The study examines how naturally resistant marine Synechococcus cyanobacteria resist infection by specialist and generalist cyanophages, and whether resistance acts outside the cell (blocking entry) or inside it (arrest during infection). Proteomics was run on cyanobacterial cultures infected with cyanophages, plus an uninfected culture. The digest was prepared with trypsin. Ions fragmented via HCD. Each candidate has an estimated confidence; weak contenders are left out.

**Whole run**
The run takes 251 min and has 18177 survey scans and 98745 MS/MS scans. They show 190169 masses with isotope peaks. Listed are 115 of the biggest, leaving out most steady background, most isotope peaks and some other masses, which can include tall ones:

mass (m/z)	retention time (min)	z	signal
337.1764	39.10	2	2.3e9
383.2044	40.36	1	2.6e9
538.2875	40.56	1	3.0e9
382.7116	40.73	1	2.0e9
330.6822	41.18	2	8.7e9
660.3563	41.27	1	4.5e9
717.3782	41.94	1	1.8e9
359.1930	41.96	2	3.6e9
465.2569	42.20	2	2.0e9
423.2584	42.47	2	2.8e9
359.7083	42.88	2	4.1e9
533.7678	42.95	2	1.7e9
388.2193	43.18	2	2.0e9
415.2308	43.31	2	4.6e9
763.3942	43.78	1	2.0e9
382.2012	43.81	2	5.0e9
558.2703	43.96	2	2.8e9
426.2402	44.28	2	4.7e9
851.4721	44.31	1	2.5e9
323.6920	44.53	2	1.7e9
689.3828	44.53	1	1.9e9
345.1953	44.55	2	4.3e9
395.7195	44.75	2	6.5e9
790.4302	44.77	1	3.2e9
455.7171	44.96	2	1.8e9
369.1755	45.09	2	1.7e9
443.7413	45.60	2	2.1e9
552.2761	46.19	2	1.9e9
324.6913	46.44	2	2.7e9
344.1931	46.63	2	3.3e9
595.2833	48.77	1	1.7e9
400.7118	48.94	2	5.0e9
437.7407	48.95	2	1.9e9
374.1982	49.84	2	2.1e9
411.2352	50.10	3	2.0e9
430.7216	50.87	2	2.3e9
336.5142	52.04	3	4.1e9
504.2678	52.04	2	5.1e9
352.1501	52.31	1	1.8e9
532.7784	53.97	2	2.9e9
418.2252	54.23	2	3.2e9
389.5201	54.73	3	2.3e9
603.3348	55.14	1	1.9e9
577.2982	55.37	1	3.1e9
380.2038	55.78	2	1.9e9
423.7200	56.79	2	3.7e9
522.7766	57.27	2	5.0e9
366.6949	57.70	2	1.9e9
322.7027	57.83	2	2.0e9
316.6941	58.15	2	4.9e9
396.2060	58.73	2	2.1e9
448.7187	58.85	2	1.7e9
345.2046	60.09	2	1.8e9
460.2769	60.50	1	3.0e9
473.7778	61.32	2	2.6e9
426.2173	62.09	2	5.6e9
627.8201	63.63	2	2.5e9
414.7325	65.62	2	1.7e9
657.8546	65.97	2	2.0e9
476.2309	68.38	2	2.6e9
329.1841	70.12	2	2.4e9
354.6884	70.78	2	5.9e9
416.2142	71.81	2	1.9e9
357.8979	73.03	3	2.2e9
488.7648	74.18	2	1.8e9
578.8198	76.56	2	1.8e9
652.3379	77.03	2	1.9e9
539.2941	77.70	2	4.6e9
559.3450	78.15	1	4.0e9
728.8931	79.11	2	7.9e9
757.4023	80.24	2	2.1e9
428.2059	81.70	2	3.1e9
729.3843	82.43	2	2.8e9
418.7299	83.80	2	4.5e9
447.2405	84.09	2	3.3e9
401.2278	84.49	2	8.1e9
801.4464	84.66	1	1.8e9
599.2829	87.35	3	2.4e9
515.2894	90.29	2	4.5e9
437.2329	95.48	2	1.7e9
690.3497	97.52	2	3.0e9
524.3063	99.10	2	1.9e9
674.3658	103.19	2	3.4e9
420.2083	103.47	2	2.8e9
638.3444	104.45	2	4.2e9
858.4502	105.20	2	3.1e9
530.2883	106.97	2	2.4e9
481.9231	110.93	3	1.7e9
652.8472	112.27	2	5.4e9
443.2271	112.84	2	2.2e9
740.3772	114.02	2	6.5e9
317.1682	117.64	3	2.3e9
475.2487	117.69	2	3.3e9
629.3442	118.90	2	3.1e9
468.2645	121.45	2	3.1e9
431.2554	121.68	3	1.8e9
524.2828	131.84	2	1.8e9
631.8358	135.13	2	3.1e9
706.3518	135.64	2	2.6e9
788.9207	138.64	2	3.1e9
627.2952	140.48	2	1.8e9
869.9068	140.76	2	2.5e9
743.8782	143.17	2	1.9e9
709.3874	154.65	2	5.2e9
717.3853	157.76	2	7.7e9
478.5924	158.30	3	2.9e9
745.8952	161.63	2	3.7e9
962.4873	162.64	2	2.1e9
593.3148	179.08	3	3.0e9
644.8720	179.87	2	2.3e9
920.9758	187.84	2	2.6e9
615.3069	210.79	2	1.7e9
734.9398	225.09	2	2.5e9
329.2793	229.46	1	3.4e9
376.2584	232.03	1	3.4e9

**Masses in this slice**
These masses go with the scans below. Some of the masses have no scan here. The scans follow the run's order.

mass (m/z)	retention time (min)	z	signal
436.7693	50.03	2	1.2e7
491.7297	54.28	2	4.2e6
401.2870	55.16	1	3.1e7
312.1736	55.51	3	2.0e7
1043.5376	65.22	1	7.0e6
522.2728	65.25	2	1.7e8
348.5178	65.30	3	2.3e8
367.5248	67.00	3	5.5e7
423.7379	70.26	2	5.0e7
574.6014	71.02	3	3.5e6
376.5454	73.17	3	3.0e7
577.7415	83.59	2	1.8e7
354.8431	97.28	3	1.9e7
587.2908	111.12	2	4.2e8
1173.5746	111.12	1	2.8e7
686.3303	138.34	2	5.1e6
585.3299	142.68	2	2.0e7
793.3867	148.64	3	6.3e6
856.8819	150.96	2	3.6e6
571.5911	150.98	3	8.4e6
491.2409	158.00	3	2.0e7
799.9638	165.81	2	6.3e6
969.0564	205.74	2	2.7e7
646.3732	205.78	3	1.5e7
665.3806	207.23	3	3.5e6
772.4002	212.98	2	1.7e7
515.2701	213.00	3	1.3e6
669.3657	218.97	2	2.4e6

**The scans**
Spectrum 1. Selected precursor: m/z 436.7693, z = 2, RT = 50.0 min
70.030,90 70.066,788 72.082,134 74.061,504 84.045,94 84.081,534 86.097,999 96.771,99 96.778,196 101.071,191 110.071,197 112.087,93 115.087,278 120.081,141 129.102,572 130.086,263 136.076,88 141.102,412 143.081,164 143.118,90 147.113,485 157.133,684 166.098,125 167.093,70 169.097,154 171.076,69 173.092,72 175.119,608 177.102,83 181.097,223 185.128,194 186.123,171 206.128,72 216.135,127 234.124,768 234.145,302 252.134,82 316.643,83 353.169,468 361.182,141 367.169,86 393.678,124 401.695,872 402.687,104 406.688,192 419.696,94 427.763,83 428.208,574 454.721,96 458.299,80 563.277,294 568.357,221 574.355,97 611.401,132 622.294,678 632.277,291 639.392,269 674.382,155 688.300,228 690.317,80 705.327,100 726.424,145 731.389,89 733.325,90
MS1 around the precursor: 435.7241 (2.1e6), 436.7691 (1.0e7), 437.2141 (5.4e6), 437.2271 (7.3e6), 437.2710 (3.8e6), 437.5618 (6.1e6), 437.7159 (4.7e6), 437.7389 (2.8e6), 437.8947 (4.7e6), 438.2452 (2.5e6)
ID: unassigned

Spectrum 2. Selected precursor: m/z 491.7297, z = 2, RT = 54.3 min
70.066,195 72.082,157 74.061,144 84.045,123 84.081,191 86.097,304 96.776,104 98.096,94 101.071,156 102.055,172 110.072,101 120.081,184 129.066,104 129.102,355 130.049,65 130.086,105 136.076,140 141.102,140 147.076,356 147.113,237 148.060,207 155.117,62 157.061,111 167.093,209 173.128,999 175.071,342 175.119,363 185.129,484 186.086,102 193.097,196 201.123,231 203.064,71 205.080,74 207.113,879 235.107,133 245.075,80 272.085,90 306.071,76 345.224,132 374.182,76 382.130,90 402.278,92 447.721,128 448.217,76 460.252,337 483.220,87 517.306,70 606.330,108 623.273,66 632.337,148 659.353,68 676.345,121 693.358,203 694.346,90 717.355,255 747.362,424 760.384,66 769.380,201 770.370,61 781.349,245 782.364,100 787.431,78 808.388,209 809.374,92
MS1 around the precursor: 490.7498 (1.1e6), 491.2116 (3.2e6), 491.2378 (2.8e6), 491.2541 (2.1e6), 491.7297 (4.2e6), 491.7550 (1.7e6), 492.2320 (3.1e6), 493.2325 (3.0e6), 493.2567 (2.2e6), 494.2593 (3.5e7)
ID: SSDSGSAMLK
Estimated confidence: 99%
Fragment annotation: a2 147.076, y1-H2O 129.102, b2 175.071, imm. L/I 86.097, y1 147.113, y8 808.388, y7 693.358, imm. K-NH3 84.081, b2-H2O 157.061, y6 606.330, y1-NH3 130.086, b3-H2O 272.085, precursor-NH3^2 483.220, y9^2 448.217

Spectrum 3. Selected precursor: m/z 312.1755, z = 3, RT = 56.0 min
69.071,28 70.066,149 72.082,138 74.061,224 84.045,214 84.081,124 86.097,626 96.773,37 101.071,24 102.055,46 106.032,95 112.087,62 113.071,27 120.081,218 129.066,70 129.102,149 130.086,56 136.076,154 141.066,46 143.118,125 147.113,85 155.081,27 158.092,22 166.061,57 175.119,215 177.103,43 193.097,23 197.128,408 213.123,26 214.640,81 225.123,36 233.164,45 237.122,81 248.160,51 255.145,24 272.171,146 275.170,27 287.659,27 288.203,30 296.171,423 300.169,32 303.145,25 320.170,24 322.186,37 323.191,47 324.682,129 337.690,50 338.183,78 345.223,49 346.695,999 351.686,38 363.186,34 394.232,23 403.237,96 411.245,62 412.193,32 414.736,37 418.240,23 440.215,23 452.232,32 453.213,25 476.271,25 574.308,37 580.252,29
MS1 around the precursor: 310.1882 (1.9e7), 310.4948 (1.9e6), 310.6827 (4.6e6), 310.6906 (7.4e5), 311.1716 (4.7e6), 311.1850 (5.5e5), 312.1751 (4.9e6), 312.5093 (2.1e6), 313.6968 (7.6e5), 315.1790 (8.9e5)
ID: ELTYRPR
Estimated confidence: 99%
Fragment annotation: y5^2 346.695, imm. L/I 86.097, y4^2 296.171, imm. T 74.061, y1 175.119, imm. E-H2O 84.045, imm. Y 136.076, imm. P 70.066, y2 272.171, y6^2 403.237, y3^2 214.640, y5-NH3^2 338.183, imm. R-NH3 112.087, y3-NH3 411.245, y5-H2O^2 337.690, a1 102.055, y4-NH3 574.308, b2-H2O 225.123, y4-NH3^2 287.659, internal-YR 320.170, y2-NH3 255.145, y6-H2O^2 394.232, y1-NH3 158.092

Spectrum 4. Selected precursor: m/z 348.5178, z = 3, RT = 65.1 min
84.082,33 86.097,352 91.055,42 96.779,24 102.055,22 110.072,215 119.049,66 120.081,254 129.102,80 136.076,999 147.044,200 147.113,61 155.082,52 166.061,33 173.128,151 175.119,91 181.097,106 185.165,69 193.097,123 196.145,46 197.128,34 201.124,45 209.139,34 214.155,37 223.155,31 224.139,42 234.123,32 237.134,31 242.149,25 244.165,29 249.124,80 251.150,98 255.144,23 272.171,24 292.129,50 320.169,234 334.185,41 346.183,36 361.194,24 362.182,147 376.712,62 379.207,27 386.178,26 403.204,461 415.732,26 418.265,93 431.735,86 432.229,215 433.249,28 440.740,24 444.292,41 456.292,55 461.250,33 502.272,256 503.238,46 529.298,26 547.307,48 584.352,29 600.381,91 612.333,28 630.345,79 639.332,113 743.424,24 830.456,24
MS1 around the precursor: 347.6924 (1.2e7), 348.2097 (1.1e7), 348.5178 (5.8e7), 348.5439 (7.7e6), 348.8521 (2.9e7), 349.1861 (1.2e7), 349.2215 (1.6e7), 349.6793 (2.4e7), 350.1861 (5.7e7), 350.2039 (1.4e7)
ID: YQLHVGGNR
Estimated confidence: 99%
Fragment annotation: imm. Y 136.076, y4 403.204, imm. L/I 86.097, y5 502.272, y6^2 320.169, imm. H 110.072, y8-NH3^2 432.229, y6 639.332, internal-LH 251.150, y1 175.119, y7^2 376.712, b2 292.129, internal-QL-CO 214.155, y3 346.183, internal-HV-CO 209.139, internal-LH-CO 223.155, internal-HV 237.134, internal-QLH 379.207, y4-NH3 386.178, internal-QL 242.149, y8^2 440.740

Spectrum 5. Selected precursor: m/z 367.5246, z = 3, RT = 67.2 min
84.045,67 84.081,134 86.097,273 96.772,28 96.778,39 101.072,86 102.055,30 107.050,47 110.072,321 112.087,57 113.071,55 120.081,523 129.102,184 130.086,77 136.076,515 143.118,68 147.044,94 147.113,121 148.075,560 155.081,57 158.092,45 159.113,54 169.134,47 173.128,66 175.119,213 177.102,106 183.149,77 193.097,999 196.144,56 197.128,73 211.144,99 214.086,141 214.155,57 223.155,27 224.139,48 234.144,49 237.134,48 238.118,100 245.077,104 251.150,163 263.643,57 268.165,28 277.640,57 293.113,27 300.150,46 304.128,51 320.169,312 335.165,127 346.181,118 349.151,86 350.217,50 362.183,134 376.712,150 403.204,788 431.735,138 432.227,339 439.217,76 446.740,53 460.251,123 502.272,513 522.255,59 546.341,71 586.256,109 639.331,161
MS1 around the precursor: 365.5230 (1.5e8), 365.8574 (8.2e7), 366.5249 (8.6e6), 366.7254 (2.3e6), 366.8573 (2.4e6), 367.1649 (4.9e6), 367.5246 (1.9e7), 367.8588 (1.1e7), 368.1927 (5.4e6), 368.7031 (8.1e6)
Relative to scan 4, the neutral mass is about 57.02 Da heavier. The peaks in common include that scan's y1, y3, y4, y5, y6, y6^2 and y7^2. Shifted by that mass: scan 4's b2 to 349.151.
ID: (cam)-YQLHVGGNR
Estimated confidence: 65%
Fragment annotation: a1 193.097, y4 403.204, imm. Y 136.076, y5 502.272, y8-NH3^2 432.227, imm. H 110.072, y6^2 320.169, imm. L/I 86.097, y1 175.119, internal-LH 251.150, y6 639.331, y7^2 376.712, y3 346.181, imm. Q 101.072, b2 349.151, imm. Q-NH3 84.045, imm. R-NH3 112.087, internal-LHV 350.217, internal-HV 237.134, b4^2 300.150, y1-NH3 158.092, internal-LH-CO 223.155

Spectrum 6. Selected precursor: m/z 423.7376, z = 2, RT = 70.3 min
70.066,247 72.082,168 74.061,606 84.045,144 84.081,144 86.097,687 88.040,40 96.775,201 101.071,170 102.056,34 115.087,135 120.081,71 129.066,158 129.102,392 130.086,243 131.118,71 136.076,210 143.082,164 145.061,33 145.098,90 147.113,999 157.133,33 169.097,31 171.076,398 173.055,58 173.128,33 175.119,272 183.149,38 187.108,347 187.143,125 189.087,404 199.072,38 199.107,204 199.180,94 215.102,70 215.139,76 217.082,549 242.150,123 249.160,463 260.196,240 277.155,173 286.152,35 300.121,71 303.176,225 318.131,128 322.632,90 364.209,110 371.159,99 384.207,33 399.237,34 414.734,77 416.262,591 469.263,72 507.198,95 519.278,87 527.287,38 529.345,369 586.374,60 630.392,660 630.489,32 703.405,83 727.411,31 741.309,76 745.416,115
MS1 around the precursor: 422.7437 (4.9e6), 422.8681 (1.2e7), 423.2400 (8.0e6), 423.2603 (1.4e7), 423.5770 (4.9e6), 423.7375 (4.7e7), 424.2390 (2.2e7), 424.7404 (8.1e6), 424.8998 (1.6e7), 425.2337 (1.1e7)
ID: TDTLLQR
Estimated confidence: 99%
Fragment annotation: imm. L/I 86.097, y5 630.392, a1 74.061, y3 416.262, b2 217.082, a2 189.087, y4 529.345, y1 175.119, y2 303.176, imm. Q 101.071, imm. Q-NH3 84.045, b3 318.131, internal-TL-CO 187.143, internal-LQ 242.150, y6 745.416, y6-H2O^2 364.209, precursor-H2O^2 414.734, internal-TL 215.139, b3-H2O 300.121, imm. D 88.040, b2-H2O 199.072, y2-NH3 286.152, y3-NH3 399.237, y6-H2O 727.411

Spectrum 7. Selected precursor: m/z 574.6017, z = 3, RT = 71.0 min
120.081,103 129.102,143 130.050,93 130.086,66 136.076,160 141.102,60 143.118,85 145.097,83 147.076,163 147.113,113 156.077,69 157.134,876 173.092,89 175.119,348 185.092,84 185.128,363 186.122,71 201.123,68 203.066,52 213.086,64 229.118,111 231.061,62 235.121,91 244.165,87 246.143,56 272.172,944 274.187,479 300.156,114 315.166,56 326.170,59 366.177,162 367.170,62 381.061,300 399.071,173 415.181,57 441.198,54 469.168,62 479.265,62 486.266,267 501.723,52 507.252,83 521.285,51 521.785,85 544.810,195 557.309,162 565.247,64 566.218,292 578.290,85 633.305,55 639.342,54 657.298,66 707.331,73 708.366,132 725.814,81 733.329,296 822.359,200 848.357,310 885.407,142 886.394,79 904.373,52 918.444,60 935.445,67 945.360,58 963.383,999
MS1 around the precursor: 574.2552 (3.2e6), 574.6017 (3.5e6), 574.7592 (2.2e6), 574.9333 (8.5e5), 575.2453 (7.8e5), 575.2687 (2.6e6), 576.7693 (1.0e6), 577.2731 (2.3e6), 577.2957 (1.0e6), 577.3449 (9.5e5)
ID: IDHLYQDPHESDPR
Estimated confidence: 90%
Fragment annotation: y2 272.172, y1 175.119, internal-PHESD 566.218, b3 366.177, imm. Y 136.076, b7 885.407, b2 229.118, b12^2 725.814, a2 201.123, internal-HESD 469.168, b4 479.265

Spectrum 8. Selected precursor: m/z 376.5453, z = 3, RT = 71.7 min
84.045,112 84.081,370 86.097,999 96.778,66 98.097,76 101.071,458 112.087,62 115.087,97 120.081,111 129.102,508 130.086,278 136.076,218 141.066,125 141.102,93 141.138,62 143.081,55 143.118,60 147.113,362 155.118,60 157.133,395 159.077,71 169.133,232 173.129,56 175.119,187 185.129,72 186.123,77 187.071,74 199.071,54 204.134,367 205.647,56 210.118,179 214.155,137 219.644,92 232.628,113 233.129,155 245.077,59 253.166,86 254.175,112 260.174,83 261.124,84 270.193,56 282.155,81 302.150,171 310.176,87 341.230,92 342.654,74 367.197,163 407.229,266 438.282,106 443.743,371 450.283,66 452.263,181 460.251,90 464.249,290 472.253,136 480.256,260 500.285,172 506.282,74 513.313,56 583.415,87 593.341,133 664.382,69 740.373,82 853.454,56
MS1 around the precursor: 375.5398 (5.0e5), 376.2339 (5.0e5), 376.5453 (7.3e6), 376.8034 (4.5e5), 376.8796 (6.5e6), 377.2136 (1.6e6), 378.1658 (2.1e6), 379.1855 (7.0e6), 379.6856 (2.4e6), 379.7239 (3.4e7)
ID: not identified

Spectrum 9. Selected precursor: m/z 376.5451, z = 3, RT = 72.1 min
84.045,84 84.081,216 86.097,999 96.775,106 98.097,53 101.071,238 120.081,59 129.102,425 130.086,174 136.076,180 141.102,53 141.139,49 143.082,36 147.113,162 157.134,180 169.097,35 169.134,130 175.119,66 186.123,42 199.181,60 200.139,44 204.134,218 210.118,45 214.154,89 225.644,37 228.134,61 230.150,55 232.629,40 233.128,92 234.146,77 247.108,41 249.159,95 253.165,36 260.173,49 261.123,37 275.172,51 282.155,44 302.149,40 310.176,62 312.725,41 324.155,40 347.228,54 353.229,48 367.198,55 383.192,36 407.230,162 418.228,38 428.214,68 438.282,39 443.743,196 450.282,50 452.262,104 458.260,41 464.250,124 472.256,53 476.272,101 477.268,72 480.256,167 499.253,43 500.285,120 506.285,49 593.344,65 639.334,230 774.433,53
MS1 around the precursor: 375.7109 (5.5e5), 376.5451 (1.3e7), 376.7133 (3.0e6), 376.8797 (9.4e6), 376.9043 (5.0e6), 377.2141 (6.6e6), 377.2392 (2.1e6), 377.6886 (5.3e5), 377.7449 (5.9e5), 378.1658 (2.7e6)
ID: (cam)-AIRPPEPYK
Estimated confidence: 70%
Fragment annotation: imm. L/I 86.097, y1-H2O 129.102, a1 101.071, imm. K-NH3 84.081, y7^2 443.743, imm. Y 136.076, y1-NH3 130.086, internal-RPPE 480.256, y1 147.113, y3 407.230, y8^2 500.285, a2 214.154, imm. E-H2O 84.045, y2 310.176, internal-PPE 324.155

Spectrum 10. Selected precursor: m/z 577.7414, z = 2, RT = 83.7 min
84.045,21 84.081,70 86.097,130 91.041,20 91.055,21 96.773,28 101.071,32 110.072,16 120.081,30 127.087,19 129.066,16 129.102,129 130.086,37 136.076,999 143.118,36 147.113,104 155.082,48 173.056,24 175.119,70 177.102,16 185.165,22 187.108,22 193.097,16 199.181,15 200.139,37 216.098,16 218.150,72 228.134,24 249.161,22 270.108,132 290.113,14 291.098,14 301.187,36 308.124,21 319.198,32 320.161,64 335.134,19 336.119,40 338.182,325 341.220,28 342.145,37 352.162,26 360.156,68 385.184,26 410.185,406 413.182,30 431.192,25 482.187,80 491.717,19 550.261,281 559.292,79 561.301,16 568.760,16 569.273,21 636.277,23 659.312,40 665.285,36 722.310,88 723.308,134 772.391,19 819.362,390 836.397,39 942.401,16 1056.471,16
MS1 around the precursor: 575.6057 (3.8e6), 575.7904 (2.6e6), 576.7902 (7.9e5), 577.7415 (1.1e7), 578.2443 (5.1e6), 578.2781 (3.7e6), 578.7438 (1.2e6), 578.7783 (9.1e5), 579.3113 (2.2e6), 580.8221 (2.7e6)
ID: DGYPGDPDYR
Estimated confidence: 99%
Fragment annotation: imm. Y 136.076, y7^2 410.185, y7 819.362, y2 338.182, y4 550.261, internal-PGD 270.108, y6 722.310, internal-PGDPD 482.187, y1 175.119, internal-PG 155.082, b3 336.119, y5 665.285, b2 173.056, a3 308.124, y8^2 491.717, internal-PG-CO 127.087

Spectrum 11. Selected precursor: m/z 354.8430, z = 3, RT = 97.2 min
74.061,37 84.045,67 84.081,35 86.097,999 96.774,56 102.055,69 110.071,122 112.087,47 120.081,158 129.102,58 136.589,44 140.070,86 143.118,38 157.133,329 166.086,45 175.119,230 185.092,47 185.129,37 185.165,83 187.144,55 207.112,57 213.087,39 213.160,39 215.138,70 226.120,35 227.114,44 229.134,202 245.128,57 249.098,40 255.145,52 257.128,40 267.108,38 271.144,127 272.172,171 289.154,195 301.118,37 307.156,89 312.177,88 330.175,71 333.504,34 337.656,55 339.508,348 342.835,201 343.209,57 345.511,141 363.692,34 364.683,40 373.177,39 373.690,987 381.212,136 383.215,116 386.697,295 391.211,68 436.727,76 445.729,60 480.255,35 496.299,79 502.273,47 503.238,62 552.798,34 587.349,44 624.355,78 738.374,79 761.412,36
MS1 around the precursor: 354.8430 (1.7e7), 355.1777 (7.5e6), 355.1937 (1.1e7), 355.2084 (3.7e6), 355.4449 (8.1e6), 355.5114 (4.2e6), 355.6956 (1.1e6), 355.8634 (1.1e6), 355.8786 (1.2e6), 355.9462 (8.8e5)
ID: no confident match

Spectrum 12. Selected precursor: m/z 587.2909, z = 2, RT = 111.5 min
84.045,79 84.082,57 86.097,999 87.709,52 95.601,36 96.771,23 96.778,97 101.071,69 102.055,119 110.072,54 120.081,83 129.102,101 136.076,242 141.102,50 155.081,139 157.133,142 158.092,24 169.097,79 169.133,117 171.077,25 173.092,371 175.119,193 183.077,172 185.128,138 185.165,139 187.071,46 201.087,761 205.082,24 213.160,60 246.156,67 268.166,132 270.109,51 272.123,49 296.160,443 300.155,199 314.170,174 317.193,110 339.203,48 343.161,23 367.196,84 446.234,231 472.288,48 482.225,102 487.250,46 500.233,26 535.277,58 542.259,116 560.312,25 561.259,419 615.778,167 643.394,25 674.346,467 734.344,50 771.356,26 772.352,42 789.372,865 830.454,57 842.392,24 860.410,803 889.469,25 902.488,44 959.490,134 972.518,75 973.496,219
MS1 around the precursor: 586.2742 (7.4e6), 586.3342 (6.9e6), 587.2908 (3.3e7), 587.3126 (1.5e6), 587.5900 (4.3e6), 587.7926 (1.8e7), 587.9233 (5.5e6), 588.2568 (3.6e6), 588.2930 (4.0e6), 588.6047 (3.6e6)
ID: EALADLDEAAR
Estimated confidence: 99%
Fragment annotation: imm. L/I 86.097, y7 789.372, y8 860.410, b2 201.087, y6 674.346, b3-H2O 296.160, y5 561.259, a2 173.092, y4 446.234, y9 973.496, internal-LAD 300.155, y1 175.119, b3 314.170, b2-H2O 183.077, internal-AL-CO 157.133, internal-AL 185.128, a1 102.055, y3 317.193, b5-H2O 482.225, b4-H2O 367.196, imm. E-H2O 84.045, y2 246.156, internal-EAA 272.123, internal-AD 187.071, y9^2 487.250, y7-NH3 772.352, y7-H2O 771.356, b5 500.233, y1-NH3 158.092, y8-H2O 842.392

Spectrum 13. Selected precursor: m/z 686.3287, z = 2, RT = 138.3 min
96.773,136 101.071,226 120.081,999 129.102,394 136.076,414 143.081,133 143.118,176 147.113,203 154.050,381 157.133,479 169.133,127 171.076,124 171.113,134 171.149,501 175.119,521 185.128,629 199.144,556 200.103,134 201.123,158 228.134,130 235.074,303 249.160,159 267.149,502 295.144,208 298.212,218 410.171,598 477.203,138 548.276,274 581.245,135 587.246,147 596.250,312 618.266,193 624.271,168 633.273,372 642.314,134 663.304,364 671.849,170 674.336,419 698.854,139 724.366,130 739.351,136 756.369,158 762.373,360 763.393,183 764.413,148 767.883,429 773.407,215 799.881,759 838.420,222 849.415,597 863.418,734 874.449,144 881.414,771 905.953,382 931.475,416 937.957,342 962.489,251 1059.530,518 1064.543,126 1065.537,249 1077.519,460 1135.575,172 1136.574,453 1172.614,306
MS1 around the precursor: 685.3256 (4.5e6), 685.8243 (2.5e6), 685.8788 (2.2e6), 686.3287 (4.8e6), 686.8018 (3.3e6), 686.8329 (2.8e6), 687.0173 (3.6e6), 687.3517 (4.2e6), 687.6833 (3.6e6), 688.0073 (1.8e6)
ID: FFDVTVDTSNAR
Estimated confidence: 99%
Fragment annotation: imm. F 120.081, y8 863.418, b3 410.171, y1 175.119, a2 267.149, y10 1077.519, y6 663.304, y7 762.373, y5 548.276, y9 962.489, b2 295.144

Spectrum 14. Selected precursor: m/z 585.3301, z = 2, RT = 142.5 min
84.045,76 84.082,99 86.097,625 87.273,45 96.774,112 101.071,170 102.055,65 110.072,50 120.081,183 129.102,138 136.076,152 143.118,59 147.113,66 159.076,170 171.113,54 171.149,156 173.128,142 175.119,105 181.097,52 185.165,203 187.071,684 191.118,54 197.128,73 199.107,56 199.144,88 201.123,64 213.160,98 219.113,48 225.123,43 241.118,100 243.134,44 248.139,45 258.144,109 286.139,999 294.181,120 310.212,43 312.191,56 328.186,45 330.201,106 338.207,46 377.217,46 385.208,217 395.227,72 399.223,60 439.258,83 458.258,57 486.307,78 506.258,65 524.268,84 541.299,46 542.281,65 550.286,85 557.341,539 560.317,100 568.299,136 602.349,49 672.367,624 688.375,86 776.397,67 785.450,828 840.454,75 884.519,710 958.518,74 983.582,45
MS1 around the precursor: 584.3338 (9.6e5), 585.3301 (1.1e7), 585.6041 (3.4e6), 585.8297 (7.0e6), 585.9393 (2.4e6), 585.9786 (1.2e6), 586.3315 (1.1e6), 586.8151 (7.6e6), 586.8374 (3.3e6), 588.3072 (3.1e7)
ID: DAVVLDARPTL
Estimated confidence: 99%
Fragment annotation: b3 286.139, y7 785.450, y8 884.519, b2 187.071, imm. L/I 86.097, y6 672.367, y5 557.341, b4 385.208, internal-VL-CO 185.165, a2 159.076, internal-VV-CO 171.149, a3 258.144, y3 330.201, internal-VL 213.160, internal-VV 199.144, y4 486.307, b8 840.454, internal-VLDA 399.223, internal-AV-CO 143.118, y3-H2O 312.191, internal-PT 199.107, internal-AV 171.113, internal-PT-H2O 181.097, internal-VLD 328.186, y9 983.582

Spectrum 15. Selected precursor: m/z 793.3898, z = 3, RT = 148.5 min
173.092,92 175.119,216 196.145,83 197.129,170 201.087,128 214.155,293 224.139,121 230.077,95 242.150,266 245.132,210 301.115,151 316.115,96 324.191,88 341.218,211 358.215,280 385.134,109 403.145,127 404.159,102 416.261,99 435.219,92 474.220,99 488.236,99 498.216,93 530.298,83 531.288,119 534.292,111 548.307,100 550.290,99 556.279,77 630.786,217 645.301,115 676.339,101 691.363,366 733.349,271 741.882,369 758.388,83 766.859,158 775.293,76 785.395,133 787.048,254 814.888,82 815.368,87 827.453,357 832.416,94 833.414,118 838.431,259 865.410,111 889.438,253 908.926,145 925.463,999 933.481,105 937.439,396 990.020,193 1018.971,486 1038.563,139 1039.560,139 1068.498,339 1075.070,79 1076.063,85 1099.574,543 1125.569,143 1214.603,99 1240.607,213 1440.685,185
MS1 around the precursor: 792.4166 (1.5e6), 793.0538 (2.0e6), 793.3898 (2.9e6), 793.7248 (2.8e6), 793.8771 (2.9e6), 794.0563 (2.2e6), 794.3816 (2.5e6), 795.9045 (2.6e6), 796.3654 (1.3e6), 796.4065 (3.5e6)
ID: QLVYGSTGYGHDPLGVSDDLQR via the M+1 peak
Estimated confidence: 99%
Fragment annotation: y10 1099.574, y19^2 1018.971, y18^2 937.439, y20^2 1068.498, a2 214.155, y6 733.349, b2 242.150, precursor-H2O^3 787.048, y8 889.438, b12-H2O^2 630.786, y1 175.119, b3 341.218, y17^2 908.926, b2-H2O 224.139, y4 531.288, y7 M+1 833.414, y16^2 865.410, y12^2 676.339, y10^2 550.290, y3 416.261, y11 1214.603, y7 832.416, b3-NH3 324.191, y15^2 814.888

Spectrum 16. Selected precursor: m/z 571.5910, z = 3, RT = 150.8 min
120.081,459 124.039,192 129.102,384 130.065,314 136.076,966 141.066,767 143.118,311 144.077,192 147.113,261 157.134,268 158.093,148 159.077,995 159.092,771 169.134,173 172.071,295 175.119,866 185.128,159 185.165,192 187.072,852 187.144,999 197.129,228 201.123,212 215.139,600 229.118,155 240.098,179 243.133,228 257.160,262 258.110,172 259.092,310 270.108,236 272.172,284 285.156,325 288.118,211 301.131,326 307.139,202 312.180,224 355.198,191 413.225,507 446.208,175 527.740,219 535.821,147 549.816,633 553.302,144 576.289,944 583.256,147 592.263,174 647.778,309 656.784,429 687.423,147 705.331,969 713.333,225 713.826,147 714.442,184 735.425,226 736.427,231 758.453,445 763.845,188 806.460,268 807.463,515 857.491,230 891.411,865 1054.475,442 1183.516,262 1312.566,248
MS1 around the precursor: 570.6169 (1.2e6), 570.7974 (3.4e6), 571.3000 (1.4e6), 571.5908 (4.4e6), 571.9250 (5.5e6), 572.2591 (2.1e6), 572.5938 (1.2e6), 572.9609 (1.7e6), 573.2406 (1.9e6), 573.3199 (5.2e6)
ID: GETLEEYWEYTHR
Estimated confidence: 99%
Fragment annotation: internal-TL-CO 187.144, a2 159.077, y5 705.331, imm. Y 136.076, y4 576.289, y1 175.119, y6 891.411, b2 187.072, imm. W 159.092, internal-TL 215.139, y3 413.225, y7 1054.475, y9^2 656.784, internal-EE 259.092, y9-H2O^2 647.778, y8 1183.516, y9 1312.566, b3-H2O 270.108, internal-TL-H2O 197.129, internal-LE 243.133, y2 312.180, y7^2 527.740, b3 288.118, y11^2 763.845, y6^2 446.208, y8^2 592.263, y1-NH3 158.093, y8-H2O^2 583.256

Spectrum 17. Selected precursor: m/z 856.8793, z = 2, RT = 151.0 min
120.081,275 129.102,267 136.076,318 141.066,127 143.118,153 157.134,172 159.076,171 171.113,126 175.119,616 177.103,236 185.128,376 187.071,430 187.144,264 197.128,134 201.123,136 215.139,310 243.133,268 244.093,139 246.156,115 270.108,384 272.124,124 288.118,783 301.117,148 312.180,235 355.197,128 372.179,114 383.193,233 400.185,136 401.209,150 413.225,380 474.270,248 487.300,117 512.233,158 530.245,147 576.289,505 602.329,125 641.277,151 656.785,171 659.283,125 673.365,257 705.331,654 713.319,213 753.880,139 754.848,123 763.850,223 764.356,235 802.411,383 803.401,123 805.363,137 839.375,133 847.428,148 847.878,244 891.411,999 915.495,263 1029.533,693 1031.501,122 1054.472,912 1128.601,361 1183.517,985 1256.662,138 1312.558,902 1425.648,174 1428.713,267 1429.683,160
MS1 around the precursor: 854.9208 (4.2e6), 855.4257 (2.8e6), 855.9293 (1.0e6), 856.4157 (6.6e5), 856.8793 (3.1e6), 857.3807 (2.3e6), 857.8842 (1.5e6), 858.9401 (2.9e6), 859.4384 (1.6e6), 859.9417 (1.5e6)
Same neutral mass as scan 16, in a different charge state and at about the same time. Recurring here: scan 16's y4, y5, y6, y7, y8, y9, y9^2 and y11^2.
ID: GETLEEYWEYTHR
Estimated confidence: 99%
Fragment annotation: y6 891.411, y8 1183.517, y7 1054.472, y9 1312.558, b3 288.118, y5 705.331, y1 175.119, y4 576.289, b2 187.071, b3-H2O 270.108, y3 413.225, imm. Y 136.076, internal-TL 215.139, internal-LE 243.133, internal-TL-CO 187.144, precursor-H2O^2 847.878, y2 312.180, y11^2 M+1 764.356, b4-H2O 383.193, y11^2 763.850, y10^2 713.319, y10 1425.648, y9^2 656.785, a2 159.076, b5-H2O 512.233, b6-H2O 641.277, b5 530.245, internal-TL-H2O 197.128, b6 659.283, y11-H2O^2 754.848, internal-LEE 372.179

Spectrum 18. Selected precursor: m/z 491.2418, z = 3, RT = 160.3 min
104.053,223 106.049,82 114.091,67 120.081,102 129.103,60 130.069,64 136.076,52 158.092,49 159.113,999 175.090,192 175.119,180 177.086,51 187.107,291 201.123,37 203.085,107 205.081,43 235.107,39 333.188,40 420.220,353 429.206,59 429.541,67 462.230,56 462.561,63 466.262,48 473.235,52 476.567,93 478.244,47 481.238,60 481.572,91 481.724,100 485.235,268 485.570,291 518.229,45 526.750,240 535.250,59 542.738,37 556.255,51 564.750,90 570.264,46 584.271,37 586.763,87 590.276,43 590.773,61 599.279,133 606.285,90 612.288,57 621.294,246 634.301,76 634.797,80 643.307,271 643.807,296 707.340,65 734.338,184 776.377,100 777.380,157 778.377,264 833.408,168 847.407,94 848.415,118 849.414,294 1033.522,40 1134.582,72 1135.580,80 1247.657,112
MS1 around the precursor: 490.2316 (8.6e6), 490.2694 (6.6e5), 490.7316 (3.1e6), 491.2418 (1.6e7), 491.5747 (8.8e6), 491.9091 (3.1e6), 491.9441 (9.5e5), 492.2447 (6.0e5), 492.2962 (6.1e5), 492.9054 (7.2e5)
ID: no confident match

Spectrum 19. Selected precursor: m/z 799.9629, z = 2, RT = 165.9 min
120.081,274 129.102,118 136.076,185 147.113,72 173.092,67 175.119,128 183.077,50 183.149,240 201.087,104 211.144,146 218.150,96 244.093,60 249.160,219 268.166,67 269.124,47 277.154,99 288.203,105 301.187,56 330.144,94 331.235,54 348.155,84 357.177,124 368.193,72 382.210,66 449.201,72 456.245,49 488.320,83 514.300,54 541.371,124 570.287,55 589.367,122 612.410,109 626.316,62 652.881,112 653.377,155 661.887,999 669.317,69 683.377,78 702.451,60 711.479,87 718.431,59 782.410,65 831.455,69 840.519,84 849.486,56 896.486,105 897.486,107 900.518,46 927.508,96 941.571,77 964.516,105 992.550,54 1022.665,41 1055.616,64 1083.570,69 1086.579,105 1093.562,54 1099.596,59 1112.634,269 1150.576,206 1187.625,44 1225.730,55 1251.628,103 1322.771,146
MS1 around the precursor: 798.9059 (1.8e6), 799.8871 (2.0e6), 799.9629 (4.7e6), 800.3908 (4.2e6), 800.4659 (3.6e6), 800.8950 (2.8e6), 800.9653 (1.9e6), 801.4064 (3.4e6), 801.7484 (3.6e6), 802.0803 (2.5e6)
ID: YLPLGNTEVAPIIAK
Estimated confidence: 99%
Fragment annotation: y13^2 661.887, y11 1112.634, internal-LP-CO 183.149, a2 249.160, imm. Y 136.076, y13-NH3^2 653.377, internal-LP 211.144, y13 1322.771, y5 541.371, y1-H2O 129.102, y13-H2O^2 652.881, y6 612.410, b2 277.154, y2 218.150, y7 711.479, y8 840.519, y9 941.571, y1 147.113, internal-PLG 268.166, internal-PLGN 382.210, y10 1055.616, y14^2 718.431, y12 1225.730, y3 331.235

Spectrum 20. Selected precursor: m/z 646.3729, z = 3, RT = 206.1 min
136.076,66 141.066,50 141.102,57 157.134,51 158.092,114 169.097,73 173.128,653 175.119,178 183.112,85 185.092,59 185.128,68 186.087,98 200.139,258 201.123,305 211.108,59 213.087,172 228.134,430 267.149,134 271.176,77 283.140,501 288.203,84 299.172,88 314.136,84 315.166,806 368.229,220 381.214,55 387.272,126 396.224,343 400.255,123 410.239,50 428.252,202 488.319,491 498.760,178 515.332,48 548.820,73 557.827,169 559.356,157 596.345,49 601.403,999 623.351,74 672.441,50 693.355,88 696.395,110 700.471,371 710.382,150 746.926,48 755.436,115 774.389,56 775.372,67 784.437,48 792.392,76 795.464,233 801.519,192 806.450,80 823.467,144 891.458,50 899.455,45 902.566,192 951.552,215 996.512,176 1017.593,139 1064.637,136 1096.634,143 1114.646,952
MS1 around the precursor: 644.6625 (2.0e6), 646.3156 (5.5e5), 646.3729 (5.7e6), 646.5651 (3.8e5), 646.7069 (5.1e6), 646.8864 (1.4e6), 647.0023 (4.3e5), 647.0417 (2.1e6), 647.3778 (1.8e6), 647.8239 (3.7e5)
ID: SINLPANLPDTTVITVLR
Estimated confidence: 99%
Fragment annotation: y5 601.403, y10 1114.646, b3 315.166, a2 173.128, internal-PAN 283.140, y4 488.319, internal-IN 228.134, y6 700.471, internal-NLPA 396.224, b2 201.123, internal-IN-CO 200.139, b4 428.252, y8 902.566, y7 801.519, y1 175.119, internal-PD 213.087, y10^2 557.827, b7 710.382, b8 823.467, y10-H2O 1096.634, y9 1017.593, y3 387.272, a4 400.255, y14^2 755.436, y1-NH3 158.092, internal-AN 186.087, b7-NH3 693.355, internal-ANL 299.172, b2-H2O 183.112, y2 288.203, internal-PDT 314.136, y2-NH3 271.176, internal-PA 169.097, y10-H2O^2 548.820, internal-PD-CO 185.092, internal-PA-CO 141.102, b4-H2O 410.239, b6 596.345, y14-NH3^2 746.926

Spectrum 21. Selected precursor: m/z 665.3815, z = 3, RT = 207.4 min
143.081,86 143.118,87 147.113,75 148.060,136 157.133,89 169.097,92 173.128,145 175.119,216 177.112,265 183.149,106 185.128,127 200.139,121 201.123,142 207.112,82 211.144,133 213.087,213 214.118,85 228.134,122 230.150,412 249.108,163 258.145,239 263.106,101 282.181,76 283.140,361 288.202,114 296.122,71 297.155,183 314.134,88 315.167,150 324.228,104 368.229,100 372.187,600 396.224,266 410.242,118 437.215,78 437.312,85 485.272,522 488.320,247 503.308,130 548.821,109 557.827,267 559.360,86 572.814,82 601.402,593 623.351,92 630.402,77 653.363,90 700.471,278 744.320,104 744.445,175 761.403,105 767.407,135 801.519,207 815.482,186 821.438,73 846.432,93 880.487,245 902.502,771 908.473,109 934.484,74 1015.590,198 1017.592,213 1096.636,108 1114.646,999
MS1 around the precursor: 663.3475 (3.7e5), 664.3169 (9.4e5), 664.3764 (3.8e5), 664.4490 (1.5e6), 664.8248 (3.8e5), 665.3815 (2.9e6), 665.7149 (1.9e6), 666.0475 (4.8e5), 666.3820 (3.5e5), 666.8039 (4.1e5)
Compared with scan 20, this peptide measures about 57.03 Da heavier. Shared peaks include scan 20's y2, y4, y5, y6, y7, y9, y10 and y10^2. Shifted by that mass: scan 20's b2 to 258.145, b3 to 372.187, b4 to 485.272, b6 to 653.363, b7 to 767.407.
ID: (cam)-SINLPANLPDTTVITVLR
Estimated confidence: 70%
Fragment annotation: y10 1114.646, b3 372.187, y5 601.402, b4 485.272, a2 230.150, internal-PAN 283.140, y6 700.471, y10^2 557.827, internal-NLPA 396.224, y4 488.320, b8 880.487, b2 258.145, y1 175.119, y9 1017.592, internal-PD 213.087, y7 801.519, internal-TV-CO 173.128, internal-TV 201.123, b7 767.407, internal-LP 211.144, internal-IN 228.134, internal-IN-CO 200.139, y2 288.202, y10-H2O^2 548.821, y10-H2O 1096.636, internal-LP-CO 183.149, internal-PA 169.097, b6 653.363, internal-PDT 314.134, internal-LPA 282.181, internal-PDT-H2O 296.122

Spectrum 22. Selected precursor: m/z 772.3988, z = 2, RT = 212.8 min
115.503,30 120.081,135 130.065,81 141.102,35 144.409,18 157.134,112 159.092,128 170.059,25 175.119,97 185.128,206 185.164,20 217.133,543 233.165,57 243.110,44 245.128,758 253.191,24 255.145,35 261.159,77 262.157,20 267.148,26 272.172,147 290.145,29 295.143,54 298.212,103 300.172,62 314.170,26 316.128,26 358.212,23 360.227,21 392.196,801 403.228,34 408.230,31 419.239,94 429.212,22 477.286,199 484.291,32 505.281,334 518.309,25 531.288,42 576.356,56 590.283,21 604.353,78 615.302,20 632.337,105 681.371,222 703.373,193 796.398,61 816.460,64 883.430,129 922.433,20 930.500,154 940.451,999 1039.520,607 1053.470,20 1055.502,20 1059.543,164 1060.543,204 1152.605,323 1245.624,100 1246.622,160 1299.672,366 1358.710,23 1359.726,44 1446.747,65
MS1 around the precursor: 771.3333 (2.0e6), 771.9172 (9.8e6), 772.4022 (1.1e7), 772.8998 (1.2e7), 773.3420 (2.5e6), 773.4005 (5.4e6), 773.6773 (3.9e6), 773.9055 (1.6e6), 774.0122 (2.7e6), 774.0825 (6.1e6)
ID: PFFLVGSDYVFPR
Estimated confidence: 99%
Fragment annotation: y8 940.451, b3 392.196, b2 245.128, y9 1039.520, a2 217.133, y11 1299.672, b4 505.281, y10 1152.605, y5 681.371, a4 477.286, y2 272.172, imm. F 120.081, y7 883.430, y1 175.119, y3 419.239, b5 604.353, internal-FL 261.159, y12 1446.747, y6 796.398, internal-FL-CO 233.165, a5 576.356, internal-FF 295.143, y2-NH3 255.145, internal-FFL 408.230, internal-FF-CO 267.148, y4 518.309, internal-FLV 360.227, y8-H2O 922.433

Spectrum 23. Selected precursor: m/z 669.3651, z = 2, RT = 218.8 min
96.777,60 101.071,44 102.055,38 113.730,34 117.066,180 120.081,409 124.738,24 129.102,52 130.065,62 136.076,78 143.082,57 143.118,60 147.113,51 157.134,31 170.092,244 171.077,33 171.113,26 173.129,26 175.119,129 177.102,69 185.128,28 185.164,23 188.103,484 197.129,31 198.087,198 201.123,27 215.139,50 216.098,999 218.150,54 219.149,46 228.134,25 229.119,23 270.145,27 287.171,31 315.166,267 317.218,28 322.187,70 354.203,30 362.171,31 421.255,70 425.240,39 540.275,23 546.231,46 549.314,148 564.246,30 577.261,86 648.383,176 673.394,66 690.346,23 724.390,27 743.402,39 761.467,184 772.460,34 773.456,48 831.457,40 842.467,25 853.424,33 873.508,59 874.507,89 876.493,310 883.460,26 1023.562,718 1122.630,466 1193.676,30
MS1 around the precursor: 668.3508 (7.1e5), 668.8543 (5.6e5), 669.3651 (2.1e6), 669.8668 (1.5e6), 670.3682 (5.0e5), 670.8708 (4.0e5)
ID: (cam)-SAVFDLVQVFR
Estimated confidence: 85%
Fragment annotation: b2 216.098, y8 1023.562, a2 188.103, y9 1122.630, imm. F 120.081, y7 876.493, b3 315.166, b2-H2O 198.087, y6 761.467, a1 117.066, y5 648.383, y4 549.314, y1 175.119, b5 577.261, y3 421.255, y2 322.187, internal-AV-CO 143.118, imm. Q 101.071, a3 287.171, internal-VFD 362.171, y10 1193.676, internal-DL-CO 201.123, internal-AV 171.113, internal-VQ 228.134, b6 690.346, internal-DL 229.119

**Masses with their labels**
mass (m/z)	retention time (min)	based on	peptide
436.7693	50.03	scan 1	unlabelled
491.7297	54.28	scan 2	SSDSGSAMLK
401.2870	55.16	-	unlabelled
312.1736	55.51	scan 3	ELTYRPR
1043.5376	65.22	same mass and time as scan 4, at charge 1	YQLHVGGNR
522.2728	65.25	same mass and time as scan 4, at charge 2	YQLHVGGNR
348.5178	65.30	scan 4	YQLHVGGNR
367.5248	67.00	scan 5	(cam)-YQLHVGGNR (uncertain)
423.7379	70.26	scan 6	TDTLLQR
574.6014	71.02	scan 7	IDHLYQDPHESDPR
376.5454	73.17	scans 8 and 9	(cam)-AIRPPEPYK (uncertain)
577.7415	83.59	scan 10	DGYPGDPDYR
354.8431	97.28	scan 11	unlabelled
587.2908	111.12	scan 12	EALADLDEAAR
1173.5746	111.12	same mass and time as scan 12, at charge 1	EALADLDEAAR
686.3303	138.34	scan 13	FFDVTVDTSNAR
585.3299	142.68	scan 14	DAVVLDARPTL
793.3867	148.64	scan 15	QLVYGSTGYGHDPLGVSDDLQR via the M+1 peak
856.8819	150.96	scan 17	GETLEEYWEYTHR
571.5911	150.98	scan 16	GETLEEYWEYTHR
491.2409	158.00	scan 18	unlabelled
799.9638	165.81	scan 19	YLPLGNTEVAPIIAK
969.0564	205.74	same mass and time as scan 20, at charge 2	SINLPANLPDTTVITVLR
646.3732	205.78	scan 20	SINLPANLPDTTVITVLR
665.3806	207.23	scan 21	(cam)-SINLPANLPDTTVITVLR (uncertain)
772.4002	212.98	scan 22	PFFLVGSDYVFPR
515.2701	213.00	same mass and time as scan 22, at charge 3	PFFLVGSDYVFPR
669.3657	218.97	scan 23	(cam)-SAVFDLVQVFR